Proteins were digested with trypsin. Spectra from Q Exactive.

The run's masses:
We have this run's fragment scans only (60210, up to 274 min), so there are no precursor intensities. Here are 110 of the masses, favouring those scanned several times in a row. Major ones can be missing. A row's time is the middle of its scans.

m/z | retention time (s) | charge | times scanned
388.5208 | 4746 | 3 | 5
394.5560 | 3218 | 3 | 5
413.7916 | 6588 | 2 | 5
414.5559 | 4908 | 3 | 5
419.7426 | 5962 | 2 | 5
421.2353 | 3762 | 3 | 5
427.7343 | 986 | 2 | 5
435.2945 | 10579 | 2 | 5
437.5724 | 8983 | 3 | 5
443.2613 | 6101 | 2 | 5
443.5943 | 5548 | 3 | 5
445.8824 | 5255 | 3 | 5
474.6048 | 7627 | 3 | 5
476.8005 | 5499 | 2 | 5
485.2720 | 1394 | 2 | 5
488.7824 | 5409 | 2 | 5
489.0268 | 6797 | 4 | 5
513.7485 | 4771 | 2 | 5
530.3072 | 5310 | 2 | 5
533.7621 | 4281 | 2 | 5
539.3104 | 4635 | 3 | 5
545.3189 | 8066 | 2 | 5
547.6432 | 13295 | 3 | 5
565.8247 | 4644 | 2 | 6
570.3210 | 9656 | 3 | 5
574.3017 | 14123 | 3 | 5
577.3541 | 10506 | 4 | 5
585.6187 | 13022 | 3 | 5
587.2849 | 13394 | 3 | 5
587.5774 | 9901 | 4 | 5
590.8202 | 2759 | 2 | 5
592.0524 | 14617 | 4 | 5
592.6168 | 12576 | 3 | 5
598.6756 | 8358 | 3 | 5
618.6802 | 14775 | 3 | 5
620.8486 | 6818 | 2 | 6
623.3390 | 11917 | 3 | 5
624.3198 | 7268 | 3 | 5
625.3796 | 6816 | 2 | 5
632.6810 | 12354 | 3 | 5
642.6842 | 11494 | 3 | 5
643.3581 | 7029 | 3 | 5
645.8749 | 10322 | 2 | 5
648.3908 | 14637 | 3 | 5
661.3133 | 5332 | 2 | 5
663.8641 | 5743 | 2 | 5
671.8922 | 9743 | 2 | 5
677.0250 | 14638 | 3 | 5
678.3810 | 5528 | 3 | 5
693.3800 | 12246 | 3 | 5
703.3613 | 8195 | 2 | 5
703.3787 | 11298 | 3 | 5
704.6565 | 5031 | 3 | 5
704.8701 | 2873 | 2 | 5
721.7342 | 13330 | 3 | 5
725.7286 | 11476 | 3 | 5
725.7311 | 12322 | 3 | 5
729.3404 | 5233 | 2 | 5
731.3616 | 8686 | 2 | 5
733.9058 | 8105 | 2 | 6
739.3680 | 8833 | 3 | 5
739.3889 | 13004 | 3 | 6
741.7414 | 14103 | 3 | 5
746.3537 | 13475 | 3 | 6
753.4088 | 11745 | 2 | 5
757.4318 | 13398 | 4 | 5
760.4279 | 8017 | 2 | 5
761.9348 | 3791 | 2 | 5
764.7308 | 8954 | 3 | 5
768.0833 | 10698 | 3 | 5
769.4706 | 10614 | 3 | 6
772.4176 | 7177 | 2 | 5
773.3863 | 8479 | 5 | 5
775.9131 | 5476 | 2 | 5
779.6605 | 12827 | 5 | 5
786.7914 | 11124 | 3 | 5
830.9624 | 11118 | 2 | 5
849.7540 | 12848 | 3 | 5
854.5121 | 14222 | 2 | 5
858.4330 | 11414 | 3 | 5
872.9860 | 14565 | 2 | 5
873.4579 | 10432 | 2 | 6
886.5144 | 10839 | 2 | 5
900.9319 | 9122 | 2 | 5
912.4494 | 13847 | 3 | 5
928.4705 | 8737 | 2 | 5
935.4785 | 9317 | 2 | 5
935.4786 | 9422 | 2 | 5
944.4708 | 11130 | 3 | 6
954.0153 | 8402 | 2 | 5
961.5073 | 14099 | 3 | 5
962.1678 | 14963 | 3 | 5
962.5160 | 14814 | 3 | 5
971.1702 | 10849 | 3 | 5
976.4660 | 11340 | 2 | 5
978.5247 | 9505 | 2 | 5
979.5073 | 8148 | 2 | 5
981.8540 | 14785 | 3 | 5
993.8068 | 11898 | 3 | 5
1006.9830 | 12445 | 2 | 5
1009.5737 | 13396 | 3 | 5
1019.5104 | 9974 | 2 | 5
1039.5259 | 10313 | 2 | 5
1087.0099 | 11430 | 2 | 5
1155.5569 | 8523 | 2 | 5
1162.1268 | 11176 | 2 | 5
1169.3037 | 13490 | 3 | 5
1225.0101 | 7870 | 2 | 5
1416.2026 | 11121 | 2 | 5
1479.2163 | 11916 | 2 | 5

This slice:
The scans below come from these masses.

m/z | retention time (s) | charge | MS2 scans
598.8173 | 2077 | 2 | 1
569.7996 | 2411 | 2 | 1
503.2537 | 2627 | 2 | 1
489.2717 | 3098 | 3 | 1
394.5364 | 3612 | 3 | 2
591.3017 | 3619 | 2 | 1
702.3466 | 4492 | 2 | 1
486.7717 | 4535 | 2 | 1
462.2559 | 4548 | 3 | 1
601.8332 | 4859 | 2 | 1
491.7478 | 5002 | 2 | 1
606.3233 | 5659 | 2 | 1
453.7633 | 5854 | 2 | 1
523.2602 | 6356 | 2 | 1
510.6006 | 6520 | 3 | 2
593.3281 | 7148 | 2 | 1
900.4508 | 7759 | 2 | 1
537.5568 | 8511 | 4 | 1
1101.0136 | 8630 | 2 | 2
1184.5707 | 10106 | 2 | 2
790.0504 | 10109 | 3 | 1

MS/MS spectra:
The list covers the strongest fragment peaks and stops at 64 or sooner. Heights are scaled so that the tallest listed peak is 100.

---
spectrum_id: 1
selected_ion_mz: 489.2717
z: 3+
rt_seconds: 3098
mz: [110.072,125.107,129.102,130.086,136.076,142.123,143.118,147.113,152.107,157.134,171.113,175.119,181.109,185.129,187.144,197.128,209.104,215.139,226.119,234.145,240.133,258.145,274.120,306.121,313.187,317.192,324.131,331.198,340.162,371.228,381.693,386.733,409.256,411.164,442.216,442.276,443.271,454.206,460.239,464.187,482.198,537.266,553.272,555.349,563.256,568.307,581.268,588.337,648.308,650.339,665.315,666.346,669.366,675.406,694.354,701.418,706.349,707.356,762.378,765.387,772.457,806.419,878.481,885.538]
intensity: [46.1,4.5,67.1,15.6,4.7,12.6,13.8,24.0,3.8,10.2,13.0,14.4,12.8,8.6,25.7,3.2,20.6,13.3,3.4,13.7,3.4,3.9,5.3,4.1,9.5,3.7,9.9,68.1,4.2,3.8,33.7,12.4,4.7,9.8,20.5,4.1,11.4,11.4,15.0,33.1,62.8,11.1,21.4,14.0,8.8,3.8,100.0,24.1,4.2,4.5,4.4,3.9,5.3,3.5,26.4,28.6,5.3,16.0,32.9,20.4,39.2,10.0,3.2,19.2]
Matches: {"HADSAVLALKEPSK": "99%"}
Fragment ions:
  110.072 H immonium
  129.102 y(1)-H2O
  130.086 y(1)-NH3
  143.118 int(AV-CO)
  147.113 y(1)
  157.134 int(LA-CO)
  171.113 int(AV)
  181.109 a(2)
  185.129 int(LA)
  209.104 b(2)
  234.145 y(2)
  240.133 int(KE-H2O)
  258.145 int(KE)
  306.121 b(3)-H2O
  313.187 y(3)-H2O
  324.131 b(3)
  331.198 y(3)
  371.228 int(LKE)
  386.733 y(7)²⁺
  411.164 b(4)
  443.271 y(8)²⁺
  454.206 a(5)
  460.239 y(4)
  464.187 b(5)-H2O
  482.198 b(5)
  553.272 a(6)
  563.256 b(6)-H2O
  568.307 b(11)²⁺
  581.268 b(6)
  588.337 y(5)
  694.354 b(7)
  701.418 y(6)
  765.387 b(8)
  772.457 y(7)
  878.481 b(9)
  885.538 y(8)

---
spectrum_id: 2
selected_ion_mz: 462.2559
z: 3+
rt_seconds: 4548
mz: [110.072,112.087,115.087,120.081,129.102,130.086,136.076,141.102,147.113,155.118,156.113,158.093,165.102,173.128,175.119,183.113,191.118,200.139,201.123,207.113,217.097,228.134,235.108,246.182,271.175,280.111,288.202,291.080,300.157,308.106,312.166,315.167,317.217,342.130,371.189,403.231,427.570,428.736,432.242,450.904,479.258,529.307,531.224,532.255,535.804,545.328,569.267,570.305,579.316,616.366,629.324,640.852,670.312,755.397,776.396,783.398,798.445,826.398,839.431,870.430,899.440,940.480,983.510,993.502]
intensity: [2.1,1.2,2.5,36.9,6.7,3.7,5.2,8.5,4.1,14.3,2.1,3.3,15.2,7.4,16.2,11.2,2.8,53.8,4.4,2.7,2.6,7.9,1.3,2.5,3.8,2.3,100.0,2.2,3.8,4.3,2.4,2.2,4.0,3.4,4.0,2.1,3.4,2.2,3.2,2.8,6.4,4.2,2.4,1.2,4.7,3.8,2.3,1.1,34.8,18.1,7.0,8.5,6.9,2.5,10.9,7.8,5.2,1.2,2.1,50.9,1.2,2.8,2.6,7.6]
Matches: {"NISLTARPEDIR": "99%"}
Fragment ions:
  112.087 R-NH3 immonium
  158.093 y(1)-NH3
  173.128 int(IS-CO)
  175.119 y(1)
  183.113 int(IS-H2O)
  200.139 a(2)
  201.123 int(IS)
  228.134 b(2)
  271.175 y(2)-NH3
  288.202 y(2)
  315.167 b(3)
  342.130 int(PED)
  403.231 y(3)
  428.736 y(7)²⁺
  479.258 y(8)²⁺
  535.804 y(9)²⁺
  570.305 y(10)-H2O²⁺
  579.316 y(10)²⁺
  629.324 y(5)
  839.431 y(7)-NH3
  940.480 y(8)-NH3

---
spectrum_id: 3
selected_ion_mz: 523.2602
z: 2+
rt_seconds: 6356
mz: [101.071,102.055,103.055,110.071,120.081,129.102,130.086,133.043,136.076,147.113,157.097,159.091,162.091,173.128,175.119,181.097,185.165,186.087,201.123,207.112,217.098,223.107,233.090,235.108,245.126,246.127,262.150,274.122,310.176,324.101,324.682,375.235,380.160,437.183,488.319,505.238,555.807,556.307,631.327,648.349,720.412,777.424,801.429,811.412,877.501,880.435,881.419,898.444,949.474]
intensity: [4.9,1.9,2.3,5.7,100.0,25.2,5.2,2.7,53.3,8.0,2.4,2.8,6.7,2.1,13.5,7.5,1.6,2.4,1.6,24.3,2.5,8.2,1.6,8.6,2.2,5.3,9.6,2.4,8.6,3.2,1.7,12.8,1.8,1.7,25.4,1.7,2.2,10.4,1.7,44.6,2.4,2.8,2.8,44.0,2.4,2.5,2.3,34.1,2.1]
Matches: {"FSYC(cam)LLSR": "99%"}
Fragment ions:
  120.081 F immonium
  133.043 C(cam) immonium
  136.076 Y immonium
  173.128 int(LS-CO)
  175.119 y(1)
  201.123 int(LS)
  207.112 a(2)
  217.098 b(2)-H2O
  235.108 b(2)
  245.126 y(2)-NH3
  246.127 int(C(cam)L-CO)
  262.150 y(2)
  274.122 int(C(cam)L)
  324.101 int(YC(cam))
  324.682 y(5)²⁺
  375.235 y(3)
  380.160 b(3)-H2O
  437.183 int(YC(cam)L)
  488.319 y(4)
  631.327 y(5)-NH3
  648.349 y(5)
  811.412 y(6)
  880.435 y(7)-H2O
  881.419 y(7)-NH3
  898.444 y(7)

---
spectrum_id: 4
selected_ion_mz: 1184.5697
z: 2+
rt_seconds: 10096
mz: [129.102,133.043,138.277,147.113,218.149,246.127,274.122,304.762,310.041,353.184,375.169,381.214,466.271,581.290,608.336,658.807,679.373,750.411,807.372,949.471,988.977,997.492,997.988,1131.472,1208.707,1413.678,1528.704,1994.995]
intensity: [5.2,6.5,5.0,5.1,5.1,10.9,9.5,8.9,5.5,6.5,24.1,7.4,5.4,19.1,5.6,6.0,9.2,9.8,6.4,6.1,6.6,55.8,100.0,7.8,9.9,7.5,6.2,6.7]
Matches: {"C(cam)LTPPSALDGEC(cam)GFIAANLYAK": "45%", "C(cam)LTPPSALDGEC(cam)GFLAANLYAK": "45%"}
Fragment ions, taking the likeliest candidate:
  129.102 y(1)-H2O
  133.043 a(1)
  147.113 y(1)
  218.149 y(2)
  246.127 a(2)
  274.122 b(2)
  353.184 int(PPSA)
  375.169 b(3)
  381.214 y(3)
  581.290 int(PPSALD)
  608.336 y(5)
  679.373 y(6)
  750.411 y(7)
  988.977 y(19)-NH3²⁺
  997.492 y(19)²⁺
  997.988 y(19)²⁺ 13C
  1413.678 y(13)
  1528.704 y(14)

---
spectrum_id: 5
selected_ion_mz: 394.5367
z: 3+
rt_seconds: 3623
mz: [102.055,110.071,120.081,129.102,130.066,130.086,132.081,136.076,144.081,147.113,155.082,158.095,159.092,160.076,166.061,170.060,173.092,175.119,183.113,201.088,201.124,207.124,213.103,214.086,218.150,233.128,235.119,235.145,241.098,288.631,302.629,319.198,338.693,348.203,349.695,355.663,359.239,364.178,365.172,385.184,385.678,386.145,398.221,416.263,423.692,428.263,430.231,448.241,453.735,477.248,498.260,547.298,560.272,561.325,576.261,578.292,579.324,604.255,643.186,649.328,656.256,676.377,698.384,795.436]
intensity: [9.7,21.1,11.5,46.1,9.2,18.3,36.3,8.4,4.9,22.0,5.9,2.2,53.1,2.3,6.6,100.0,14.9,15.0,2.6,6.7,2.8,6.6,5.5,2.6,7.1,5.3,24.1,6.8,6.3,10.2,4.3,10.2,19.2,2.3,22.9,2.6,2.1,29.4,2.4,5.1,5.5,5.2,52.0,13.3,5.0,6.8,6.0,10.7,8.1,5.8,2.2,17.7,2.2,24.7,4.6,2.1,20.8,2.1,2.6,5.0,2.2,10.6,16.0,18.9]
Matches: {"WAEPHIETAK": "99%"}
Fragment ions:
  102.055 E immonium
  110.071 H immonium
  129.102 y(1)-H2O
  130.086 y(1)-NH3
  147.113 y(1)
  159.092 W immonium
  201.124 y(2)-NH3
  218.150 y(2)
  319.198 y(3)
  348.203 int(PHI)
  349.695 y(6)²⁺
  398.221 y(7)²⁺
  430.231 y(4)-H2O
  448.241 y(4)
  453.735 y(8)-H2O²⁺
  477.248 int(EPHI)
  498.260 y(9)²⁺
  561.325 y(5)
  578.292 int(PHIET)
  649.328 int(PHIETA)
  698.384 y(6)
  795.436 y(7)

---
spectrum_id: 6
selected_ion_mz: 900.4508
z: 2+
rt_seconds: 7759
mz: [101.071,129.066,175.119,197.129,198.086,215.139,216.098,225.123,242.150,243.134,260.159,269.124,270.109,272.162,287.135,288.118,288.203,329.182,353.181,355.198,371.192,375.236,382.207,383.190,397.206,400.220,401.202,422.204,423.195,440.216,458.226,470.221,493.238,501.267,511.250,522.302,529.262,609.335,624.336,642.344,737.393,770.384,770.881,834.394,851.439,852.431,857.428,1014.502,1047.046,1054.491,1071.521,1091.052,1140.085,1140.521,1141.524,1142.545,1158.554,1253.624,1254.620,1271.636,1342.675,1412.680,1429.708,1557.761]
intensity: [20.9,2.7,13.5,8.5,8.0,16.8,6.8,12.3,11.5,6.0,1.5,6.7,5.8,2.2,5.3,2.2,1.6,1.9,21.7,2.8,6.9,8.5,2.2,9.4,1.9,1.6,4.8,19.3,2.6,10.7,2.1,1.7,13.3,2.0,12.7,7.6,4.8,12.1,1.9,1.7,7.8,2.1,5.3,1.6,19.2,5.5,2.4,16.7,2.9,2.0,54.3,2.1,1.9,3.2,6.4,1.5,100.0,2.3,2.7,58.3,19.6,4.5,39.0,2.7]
Matches: {"ELQGALSSYNQSFSIR": "99%"}
Fragment ions:
  101.071 Q immonium
  175.119 y(1)
  215.139 a(2)
  225.123 b(2)-H2O
  242.150 int(GAL)
  243.134 b(2)
  272.162 int(ALS)
  288.203 y(2)
  329.182 int(GALS)
  353.181 b(3)-H2O
  371.192 b(3)
  375.236 y(3)
  522.302 y(4)
  609.335 y(5)
  737.393 y(6)
  770.384 y(14)-H2O²⁺
  851.439 y(7)
  1014.502 y(8)
  1412.680 y(13)-NH3
  1429.708 y(13)
  1557.761 y(14)

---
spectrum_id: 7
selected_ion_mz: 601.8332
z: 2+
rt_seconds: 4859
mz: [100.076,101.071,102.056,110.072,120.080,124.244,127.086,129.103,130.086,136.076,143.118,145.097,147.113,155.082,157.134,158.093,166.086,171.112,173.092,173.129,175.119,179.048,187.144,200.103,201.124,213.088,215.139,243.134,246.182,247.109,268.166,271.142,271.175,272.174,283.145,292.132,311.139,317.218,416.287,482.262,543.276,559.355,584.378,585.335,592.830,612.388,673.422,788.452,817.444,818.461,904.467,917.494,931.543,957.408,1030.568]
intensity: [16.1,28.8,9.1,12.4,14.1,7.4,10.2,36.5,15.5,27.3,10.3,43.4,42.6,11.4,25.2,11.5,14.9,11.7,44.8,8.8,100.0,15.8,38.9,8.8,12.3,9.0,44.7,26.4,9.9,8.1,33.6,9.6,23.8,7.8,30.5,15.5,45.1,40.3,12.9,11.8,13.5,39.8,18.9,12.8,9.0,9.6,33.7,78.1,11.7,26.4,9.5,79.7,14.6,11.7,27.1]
Matches: {"ATLEDGSLVAVK": "98%"}
Fragment ions:
  102.056 E immonium
  129.103 y(1)-H2O
  130.086 y(1)-NH3
  145.097 a(2)
  147.113 y(1)
  155.082 b(2)-H2O
  173.092 b(2)
  246.182 y(2)
  268.166 b(3)-H2O
  317.218 y(3)
  416.287 y(4)
  592.830 precursor-H2O²⁺
  673.422 y(7)
  788.452 y(8)
  917.494 y(9)
  1030.568 y(10)

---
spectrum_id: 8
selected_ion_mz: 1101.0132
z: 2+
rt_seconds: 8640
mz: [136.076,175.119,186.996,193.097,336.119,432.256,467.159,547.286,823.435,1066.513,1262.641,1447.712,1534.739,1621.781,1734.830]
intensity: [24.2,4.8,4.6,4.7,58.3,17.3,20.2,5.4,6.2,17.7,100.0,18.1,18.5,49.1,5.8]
Matches: {"DGYMISSGQPVNEYIDSAVR": "99%"}
Fragment ions:
  136.076 Y immonium
  175.119 y(1)
  336.119 b(3)
  432.256 y(4)
  467.159 b(4)
  547.286 y(5)
  823.435 y(7)
  1066.513 y(9)
  1262.641 y(11)
  1447.712 y(13)
  1534.739 y(14)
  1621.781 y(15)

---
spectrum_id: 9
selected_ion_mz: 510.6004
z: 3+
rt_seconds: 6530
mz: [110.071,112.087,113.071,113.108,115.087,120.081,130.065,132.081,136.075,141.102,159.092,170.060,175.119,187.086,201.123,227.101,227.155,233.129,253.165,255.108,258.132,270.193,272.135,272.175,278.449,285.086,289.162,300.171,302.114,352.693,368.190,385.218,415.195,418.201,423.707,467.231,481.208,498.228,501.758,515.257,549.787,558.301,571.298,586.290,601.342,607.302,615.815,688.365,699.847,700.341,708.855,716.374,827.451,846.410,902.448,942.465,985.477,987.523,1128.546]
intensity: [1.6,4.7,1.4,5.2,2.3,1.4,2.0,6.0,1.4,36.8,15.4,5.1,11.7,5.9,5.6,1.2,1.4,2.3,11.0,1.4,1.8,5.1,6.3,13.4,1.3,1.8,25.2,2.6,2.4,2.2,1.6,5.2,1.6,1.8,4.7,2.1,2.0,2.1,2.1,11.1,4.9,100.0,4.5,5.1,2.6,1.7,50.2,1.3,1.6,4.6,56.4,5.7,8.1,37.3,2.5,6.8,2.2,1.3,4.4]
Matches: {"IWDLRPYAPENR": "99%"}
Fragment ions:
  112.087 R-NH3 immonium
  136.075 Y immonium
  159.092 W immonium
  175.119 y(1)
  227.101 int(PE)
  258.132 y(4)²⁺
  270.193 int(LR)
  272.135 y(2)-NH3
  272.175 a(2)
  289.162 y(2)
  300.171 b(2)
  302.114 int(WD)
  385.218 int(DLR)
  415.195 b(3)
  418.201 y(3)
  423.707 y(7)²⁺
  498.228 y(4)-NH3
  501.758 y(8)²⁺
  515.257 y(4)
  549.787 y(9)-NH3²⁺
  558.301 y(9)²⁺
  571.298 int(WDLR)
  586.290 y(5)
  607.302 y(10)-NH3²⁺
  615.815 y(10)²⁺
  699.847 y(11)-H2O²⁺
  700.341 y(11)-NH3²⁺
  708.855 y(11)²⁺
  846.410 y(7)
  985.477 y(8)-NH3

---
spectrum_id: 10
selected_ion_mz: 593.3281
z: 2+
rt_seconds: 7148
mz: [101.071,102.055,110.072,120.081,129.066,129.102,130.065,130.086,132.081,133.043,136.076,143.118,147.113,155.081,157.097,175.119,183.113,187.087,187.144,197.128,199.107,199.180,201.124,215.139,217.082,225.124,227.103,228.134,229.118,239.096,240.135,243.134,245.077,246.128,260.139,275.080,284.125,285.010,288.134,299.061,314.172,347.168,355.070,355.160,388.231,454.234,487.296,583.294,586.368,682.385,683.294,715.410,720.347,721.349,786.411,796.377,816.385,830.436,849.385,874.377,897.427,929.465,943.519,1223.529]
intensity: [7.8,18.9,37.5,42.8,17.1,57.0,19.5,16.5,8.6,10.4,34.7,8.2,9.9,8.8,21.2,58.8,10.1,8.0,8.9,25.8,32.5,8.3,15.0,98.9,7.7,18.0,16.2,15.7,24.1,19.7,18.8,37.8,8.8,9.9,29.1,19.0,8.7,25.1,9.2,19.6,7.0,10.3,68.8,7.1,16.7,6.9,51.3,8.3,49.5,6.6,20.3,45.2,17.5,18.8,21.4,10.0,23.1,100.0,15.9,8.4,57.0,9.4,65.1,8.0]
Matches: {"ELLDEVVNVR": "99%"}
Fragment ions:
  102.055 a(1)
  175.119 y(1)
  215.139 a(2)
  225.124 b(2)-H2O
  243.134 b(2)
  388.231 y(3)
  487.296 y(4)
  586.368 y(5)
  715.410 y(6)
  830.436 y(7)
  943.519 y(8)

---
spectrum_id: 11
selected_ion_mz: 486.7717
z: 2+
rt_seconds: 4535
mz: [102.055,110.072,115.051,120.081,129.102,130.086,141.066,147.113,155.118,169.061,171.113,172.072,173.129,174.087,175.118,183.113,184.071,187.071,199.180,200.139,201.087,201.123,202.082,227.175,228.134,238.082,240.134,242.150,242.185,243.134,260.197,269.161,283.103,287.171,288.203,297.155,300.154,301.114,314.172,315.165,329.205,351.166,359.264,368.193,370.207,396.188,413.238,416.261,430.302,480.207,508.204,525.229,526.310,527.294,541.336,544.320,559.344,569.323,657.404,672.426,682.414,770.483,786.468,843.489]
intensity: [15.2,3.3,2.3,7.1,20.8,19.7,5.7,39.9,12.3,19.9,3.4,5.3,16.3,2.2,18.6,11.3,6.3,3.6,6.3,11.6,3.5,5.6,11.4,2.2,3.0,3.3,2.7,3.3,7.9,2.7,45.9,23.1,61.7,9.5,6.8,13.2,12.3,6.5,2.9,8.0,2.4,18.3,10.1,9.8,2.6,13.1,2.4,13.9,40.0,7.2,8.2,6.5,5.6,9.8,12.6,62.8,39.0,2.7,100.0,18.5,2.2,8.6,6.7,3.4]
Matches: no peptide assigned

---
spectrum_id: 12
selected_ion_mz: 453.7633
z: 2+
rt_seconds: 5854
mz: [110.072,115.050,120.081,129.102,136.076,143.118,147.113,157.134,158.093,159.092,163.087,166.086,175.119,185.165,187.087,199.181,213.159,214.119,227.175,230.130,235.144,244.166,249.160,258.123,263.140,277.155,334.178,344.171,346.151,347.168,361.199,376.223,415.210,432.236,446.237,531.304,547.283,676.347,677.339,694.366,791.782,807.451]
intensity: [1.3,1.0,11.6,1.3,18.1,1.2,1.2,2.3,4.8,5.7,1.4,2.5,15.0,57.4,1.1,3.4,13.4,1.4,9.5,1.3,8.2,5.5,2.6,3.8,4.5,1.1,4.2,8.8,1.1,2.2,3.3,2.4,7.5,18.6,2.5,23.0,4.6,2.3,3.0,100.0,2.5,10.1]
Matches: {"VIYVAWR": "99%"}
Fragment ions:
  136.076 Y immonium
  158.093 y(1)-NH3
  159.092 W immonium
  175.119 y(1)
  185.165 a(2)
  213.159 b(2)
  230.130 int(AW-CO)
  235.144 int(YV-CO)
  249.160 int(IY-CO)
  258.123 int(AW)
  263.140 int(YV)
  277.155 int(IY)
  334.178 int(YVA)
  344.171 y(2)-NH3
  361.199 y(2)
  376.223 b(3)
  415.210 y(3)-NH3
  432.236 y(3)
  531.304 y(4)
  677.339 y(5)-NH3
  694.366 y(5)
  807.451 y(6)

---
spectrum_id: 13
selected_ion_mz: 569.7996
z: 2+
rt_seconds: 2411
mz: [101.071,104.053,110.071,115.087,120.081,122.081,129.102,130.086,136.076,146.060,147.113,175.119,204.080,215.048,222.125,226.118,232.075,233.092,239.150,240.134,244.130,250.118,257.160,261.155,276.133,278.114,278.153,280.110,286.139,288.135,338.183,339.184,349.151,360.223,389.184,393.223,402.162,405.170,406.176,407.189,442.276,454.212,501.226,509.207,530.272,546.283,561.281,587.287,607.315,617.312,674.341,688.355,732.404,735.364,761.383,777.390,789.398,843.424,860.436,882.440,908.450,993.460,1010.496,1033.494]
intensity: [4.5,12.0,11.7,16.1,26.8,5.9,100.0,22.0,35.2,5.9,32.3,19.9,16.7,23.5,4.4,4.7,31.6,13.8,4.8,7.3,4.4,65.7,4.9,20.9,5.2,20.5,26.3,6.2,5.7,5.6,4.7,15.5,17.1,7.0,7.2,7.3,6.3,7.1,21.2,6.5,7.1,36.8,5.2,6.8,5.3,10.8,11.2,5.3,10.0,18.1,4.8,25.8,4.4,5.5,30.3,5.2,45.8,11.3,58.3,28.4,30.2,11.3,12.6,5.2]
Matches: {"KQFQTVEMK": "99%"}
Fragment ions:
  101.071 Q immonium
  104.053 M immonium
  120.081 F immonium
  129.102 y(1)-H2O
  130.086 y(1)-NH3
  147.113 y(1)
  239.150 b(2)-H2O
  240.134 b(2)-NH3
  257.160 b(2)
  278.153 y(2)
  389.184 y(3)-H2O
  407.189 y(3)
  561.281 precursor-NH3²⁺
  607.315 y(5)
  732.404 b(6)
  735.364 y(6)
  843.424 b(7)-H2O
  882.440 y(7)
  993.460 y(8)-NH3
  1010.496 y(8)

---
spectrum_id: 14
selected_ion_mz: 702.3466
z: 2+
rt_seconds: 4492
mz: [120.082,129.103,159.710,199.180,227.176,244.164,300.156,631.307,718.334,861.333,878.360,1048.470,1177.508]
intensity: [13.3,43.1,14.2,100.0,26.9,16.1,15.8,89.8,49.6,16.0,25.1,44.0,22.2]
Matches: {"LLEGLC(cam)SPGSNEK": "90%"}
Fragment ions:
  129.103 y(1)-H2O
  199.180 a(2)
  227.176 b(2)
  300.156 int(LEG)
  631.307 y(6)
  718.334 y(7)
  861.333 y(8)-NH3
  878.360 y(8)
  1048.470 y(10)
  1177.508 y(11)

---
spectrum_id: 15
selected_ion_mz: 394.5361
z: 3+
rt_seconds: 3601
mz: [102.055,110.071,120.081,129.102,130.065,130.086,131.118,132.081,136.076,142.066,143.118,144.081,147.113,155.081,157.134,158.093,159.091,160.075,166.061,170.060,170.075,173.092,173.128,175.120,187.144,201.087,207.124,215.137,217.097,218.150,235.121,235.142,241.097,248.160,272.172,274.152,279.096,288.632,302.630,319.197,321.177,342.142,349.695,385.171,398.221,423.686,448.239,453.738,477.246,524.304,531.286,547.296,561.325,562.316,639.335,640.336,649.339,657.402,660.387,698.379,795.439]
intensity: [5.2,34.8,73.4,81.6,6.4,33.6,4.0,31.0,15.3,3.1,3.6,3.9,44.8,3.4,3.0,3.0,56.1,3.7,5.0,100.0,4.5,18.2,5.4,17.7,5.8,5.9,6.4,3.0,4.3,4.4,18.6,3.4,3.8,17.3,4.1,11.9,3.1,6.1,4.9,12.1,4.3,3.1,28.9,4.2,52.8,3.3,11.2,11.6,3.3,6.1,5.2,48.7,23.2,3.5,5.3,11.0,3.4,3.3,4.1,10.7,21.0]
Same precursor as scan 5 and at about the same time. The peaks in common include scan 5's y(2), y(3), y(4), y(5), y(6), y(6)²⁺, y(7) and y(7)²⁺.
Matches: {"WAEPHIETAK": "99%"}
Fragment ions:
  102.055 E immonium
  110.071 H immonium
  129.102 y(1)-H2O
  130.086 y(1)-NH3
  147.113 y(1)
  159.091 W immonium
  218.150 y(2)
  319.197 y(3)
  349.695 y(6)²⁺
  398.221 y(7)²⁺
  448.239 y(4)
  453.738 y(8)-H2O²⁺
  477.246 int(EPHI)
  561.325 y(5)
  698.379 y(6)
  795.439 y(7)

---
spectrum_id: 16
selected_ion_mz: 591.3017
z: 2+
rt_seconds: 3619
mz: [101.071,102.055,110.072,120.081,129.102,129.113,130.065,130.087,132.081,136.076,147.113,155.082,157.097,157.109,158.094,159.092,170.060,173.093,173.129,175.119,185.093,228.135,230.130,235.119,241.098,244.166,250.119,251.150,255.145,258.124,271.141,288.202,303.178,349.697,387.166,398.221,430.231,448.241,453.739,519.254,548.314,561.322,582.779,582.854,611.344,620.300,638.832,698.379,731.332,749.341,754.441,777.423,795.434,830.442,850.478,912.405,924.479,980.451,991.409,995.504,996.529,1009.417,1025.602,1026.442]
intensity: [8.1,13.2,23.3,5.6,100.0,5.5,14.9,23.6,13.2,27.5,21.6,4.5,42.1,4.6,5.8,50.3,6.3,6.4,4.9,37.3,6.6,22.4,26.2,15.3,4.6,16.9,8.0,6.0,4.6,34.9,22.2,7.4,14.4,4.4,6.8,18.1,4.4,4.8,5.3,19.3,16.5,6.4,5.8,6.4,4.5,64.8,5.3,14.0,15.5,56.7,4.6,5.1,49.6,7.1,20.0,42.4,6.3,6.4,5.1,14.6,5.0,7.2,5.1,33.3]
Same neutral mass as scan 5, at another charge and at about the same time. Recurring here: that scan's y(1), y(4), y(5), y(6), y(6)²⁺, y(7) and y(7)²⁺.
Matches: {"WAEPHIETAK": "99%"}
Fragment ions:
  102.055 E immonium
  110.072 H immonium
  129.102 y(1)-H2O
  130.087 y(1)-NH3
  147.113 y(1)
  159.092 W immonium
  230.130 a(2)
  258.124 b(2)
  349.697 y(6)²⁺
  387.166 b(3)
  398.221 y(7)²⁺
  430.231 y(4)-H2O
  448.241 y(4)
  453.739 y(8)-H2O²⁺
  561.322 y(5)
  698.379 y(6)
  777.423 y(7)-H2O
  795.434 y(7)
  924.479 y(8)
  995.504 y(9)

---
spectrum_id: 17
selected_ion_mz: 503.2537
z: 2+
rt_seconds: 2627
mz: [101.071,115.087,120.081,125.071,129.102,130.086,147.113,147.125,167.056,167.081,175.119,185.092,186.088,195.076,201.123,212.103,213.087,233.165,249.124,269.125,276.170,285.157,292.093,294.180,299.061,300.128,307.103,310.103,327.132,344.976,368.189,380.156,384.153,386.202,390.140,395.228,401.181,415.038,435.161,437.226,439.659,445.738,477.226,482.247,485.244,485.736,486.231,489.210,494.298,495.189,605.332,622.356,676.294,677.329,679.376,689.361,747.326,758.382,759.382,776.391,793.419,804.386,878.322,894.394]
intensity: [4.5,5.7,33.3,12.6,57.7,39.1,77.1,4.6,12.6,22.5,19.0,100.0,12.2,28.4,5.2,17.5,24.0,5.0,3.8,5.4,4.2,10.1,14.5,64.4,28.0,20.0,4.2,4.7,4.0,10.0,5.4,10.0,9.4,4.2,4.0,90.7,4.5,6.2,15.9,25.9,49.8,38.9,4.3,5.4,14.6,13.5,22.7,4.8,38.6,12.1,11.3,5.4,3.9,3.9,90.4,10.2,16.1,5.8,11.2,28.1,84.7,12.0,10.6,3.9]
Matches: {"DPNGQVTFK": "99%"}
Fragment ions:
  101.071 Q immonium
  120.081 F immonium
  129.102 y(1)-H2O
  130.086 y(1)-NH3
  147.113 y(1)
  185.092 a(2)
  186.088 int(GQ)
  195.076 b(2)-H2O
  201.123 int(VT)
  212.103 int(PN)
  213.087 b(2)
  249.124 int(TF)
  269.125 int(PNG)
  276.170 y(2)-H2O
  285.157 int(GQV)
  294.180 y(2)
  300.128 int(NGQ)
  310.103 b(3)-NH3
  327.132 b(3)
  384.153 b(4)
  386.202 int(GQVT)
  395.228 y(3)
  437.226 y(8)-NH3²⁺
  445.738 y(8)²⁺
  494.298 y(4)
  495.189 b(5)-NH3
  605.332 y(5)-NH3
  622.356 y(5)
  679.376 y(6)
  776.391 y(7)-NH3
  793.419 y(7)

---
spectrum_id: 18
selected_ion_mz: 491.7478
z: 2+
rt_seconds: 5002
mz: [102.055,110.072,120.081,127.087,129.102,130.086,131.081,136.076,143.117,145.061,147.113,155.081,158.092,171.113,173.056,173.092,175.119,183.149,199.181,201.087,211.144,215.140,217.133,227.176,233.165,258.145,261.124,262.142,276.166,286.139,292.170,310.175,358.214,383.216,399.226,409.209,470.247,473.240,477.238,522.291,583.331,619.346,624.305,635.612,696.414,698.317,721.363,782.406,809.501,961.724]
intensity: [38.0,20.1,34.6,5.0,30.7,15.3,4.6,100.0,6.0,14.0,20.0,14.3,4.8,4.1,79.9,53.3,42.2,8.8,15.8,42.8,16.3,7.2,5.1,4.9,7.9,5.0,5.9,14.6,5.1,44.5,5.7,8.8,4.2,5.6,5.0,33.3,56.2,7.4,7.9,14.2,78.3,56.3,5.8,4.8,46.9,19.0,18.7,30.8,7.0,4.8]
Matches: {"AEYPIFDK": "99%"}
Fragment ions:
  102.055 E immonium
  120.081 F immonium
  129.102 y(1)-H2O
  130.086 y(1)-NH3
  136.076 Y immonium
  147.113 y(1)
  173.092 a(2)
  183.149 int(PI-CO)
  201.087 b(2)
  211.144 int(PI)
  261.124 int(YP)
  262.142 y(2)
  310.175 y(5)²⁺
  358.214 int(PIF)
  409.209 y(3)
  473.240 int(PIFD)
  522.291 y(4)
  619.346 y(5)
  721.363 b(6)
  782.406 y(6)

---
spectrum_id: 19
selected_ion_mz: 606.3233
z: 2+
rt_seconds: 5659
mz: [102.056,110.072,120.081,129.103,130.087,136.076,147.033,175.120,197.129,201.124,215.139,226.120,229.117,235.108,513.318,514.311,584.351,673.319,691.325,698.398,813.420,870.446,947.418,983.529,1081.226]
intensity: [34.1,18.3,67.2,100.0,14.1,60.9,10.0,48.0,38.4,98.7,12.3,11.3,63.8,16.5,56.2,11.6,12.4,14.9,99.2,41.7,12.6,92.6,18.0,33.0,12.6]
Matches: {"DILGDNAPQLR": "99%"}
Fragment ions:
  175.120 y(1)
  201.124 a(2)
  226.120 int(PQ)
  229.117 b(2)
  513.318 y(4)
  584.351 y(5)
  698.398 y(6)
  813.420 y(7)
  870.446 y(8)
  983.529 y(9)

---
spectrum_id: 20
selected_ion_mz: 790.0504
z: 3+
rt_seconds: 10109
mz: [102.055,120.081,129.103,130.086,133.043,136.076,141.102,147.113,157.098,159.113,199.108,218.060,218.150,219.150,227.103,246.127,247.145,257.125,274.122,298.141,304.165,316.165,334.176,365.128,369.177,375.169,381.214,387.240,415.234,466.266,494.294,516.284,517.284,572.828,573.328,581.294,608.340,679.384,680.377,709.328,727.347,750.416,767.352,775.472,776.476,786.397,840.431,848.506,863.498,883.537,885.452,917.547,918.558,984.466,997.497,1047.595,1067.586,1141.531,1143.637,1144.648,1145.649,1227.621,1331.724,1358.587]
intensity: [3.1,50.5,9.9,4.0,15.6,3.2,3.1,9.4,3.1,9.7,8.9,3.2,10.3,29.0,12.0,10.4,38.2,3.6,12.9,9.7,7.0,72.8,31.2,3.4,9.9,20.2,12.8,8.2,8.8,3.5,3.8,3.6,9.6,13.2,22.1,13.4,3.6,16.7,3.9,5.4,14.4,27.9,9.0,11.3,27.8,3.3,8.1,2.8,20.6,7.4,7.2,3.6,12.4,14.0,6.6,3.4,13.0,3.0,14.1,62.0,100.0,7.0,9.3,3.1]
Matches: {"C(cam)LTPPSALDGEC(cam)GFIAANLYAK": "50%", "C(cam)LTPPSALDGEC(cam)GFLAANLYAK": "50%"}
Fragment ions, taking the likeliest candidate:
  102.055 E immonium
  120.081 F immonium
  129.103 y(1)-H2O
  130.086 y(1)-NH3
  133.043 a(1)
  136.076 Y immonium
  147.113 y(1)
  218.150 y(2)
  246.127 a(2)
  257.125 int(AAN)
  274.122 b(2)
  365.128 int(C(cam)GF)
  375.169 b(3)
  381.214 y(3)
  466.266 int(PPSAL)
  494.294 y(4)
  581.294 int(PPSALD)
  608.340 y(5)
  679.384 y(6)
  709.328 b(7)-H2O
  727.347 b(7)
  750.416 y(7)
  840.431 b(8)
  863.498 y(8)
  997.497 y(19)²⁺
  1067.586 y(10)
  1141.531 b(11)
  1227.621 y(11)
  1358.587 b(13)

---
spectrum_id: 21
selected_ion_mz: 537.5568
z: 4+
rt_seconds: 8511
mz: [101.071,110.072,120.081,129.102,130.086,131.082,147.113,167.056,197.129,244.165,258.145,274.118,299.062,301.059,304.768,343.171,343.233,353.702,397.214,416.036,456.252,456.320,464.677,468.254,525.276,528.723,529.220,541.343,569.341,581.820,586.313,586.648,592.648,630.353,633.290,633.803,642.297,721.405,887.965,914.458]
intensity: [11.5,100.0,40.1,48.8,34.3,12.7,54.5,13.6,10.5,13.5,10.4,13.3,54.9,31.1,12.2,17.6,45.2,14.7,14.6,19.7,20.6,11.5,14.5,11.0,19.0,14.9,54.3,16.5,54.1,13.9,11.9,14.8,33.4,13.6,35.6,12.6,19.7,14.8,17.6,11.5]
Matches: no peptide assigned

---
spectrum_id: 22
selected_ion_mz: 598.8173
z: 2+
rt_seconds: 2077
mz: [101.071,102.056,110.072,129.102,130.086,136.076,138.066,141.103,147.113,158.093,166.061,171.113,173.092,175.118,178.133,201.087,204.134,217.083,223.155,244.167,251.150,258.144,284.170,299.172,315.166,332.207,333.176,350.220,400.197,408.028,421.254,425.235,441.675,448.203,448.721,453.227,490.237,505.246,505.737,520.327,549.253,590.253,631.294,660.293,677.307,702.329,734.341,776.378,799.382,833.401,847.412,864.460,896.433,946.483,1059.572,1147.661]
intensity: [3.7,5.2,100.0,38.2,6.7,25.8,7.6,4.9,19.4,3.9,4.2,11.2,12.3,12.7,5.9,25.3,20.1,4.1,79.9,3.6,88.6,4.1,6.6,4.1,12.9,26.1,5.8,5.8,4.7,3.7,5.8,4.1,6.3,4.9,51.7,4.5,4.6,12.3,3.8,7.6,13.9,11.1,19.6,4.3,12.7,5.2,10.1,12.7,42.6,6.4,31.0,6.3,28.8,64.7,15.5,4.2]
Matches: {"HLVAVQTDEGK": "99%"}
Fragment ions:
  101.071 Q immonium
  102.056 E immonium
  110.072 H immonium
  129.102 y(1)-H2O
  130.086 y(1)-NH3
  147.113 y(1)
  171.113 int(VA)
  204.134 y(2)
  217.083 int(TD)
  223.155 a(2)
  251.150 b(2)
  299.172 int(AVQ)
  315.166 y(3)-H2O
  332.207 b(3)-H2O
  333.176 y(3)
  350.220 b(3)
  421.254 b(4)
  448.203 y(4)
  520.327 b(5)
  549.253 y(5)
  660.293 y(6)-NH3
  677.307 y(6)
  776.378 y(7)
  847.412 y(8)
  864.460 b(8)
  946.483 y(9)
  1059.572 y(10)

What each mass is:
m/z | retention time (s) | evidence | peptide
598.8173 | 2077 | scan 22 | HLVAVQTDEGK
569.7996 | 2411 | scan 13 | KQFQTVEMK
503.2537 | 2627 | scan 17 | DPNGQVTFK
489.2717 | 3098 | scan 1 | HADSAVLALKEPSK
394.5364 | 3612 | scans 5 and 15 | WAEPHIETAK
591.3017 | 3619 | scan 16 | WAEPHIETAK
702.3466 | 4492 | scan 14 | LLEGLC(cam)SPGSNEK
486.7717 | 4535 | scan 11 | unknown
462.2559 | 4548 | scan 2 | NISLTARPEDIR
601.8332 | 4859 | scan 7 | ATLEDGSLVAVK
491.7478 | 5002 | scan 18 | AEYPIFDK
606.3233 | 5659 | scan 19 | DILGDNAPQLR
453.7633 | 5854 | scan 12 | VIYVAWR
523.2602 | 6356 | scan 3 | FSYC(cam)LLSR
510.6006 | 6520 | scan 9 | IWDLRPYAPENR
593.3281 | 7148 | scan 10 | ELLDEVVNVR
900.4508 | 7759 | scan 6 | ELQGALSSYNQSFSIR
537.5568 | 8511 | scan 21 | unknown
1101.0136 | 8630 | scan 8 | DGYMISSGQPVNEYIDSAVR
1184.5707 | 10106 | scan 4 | C(cam)LTPPSALDGEC(cam)GFIAANLYAK (I or L uncertain)
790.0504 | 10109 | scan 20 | C(cam)LTPPSALDGEC(cam)GFIAANLYAK (I or L uncertain)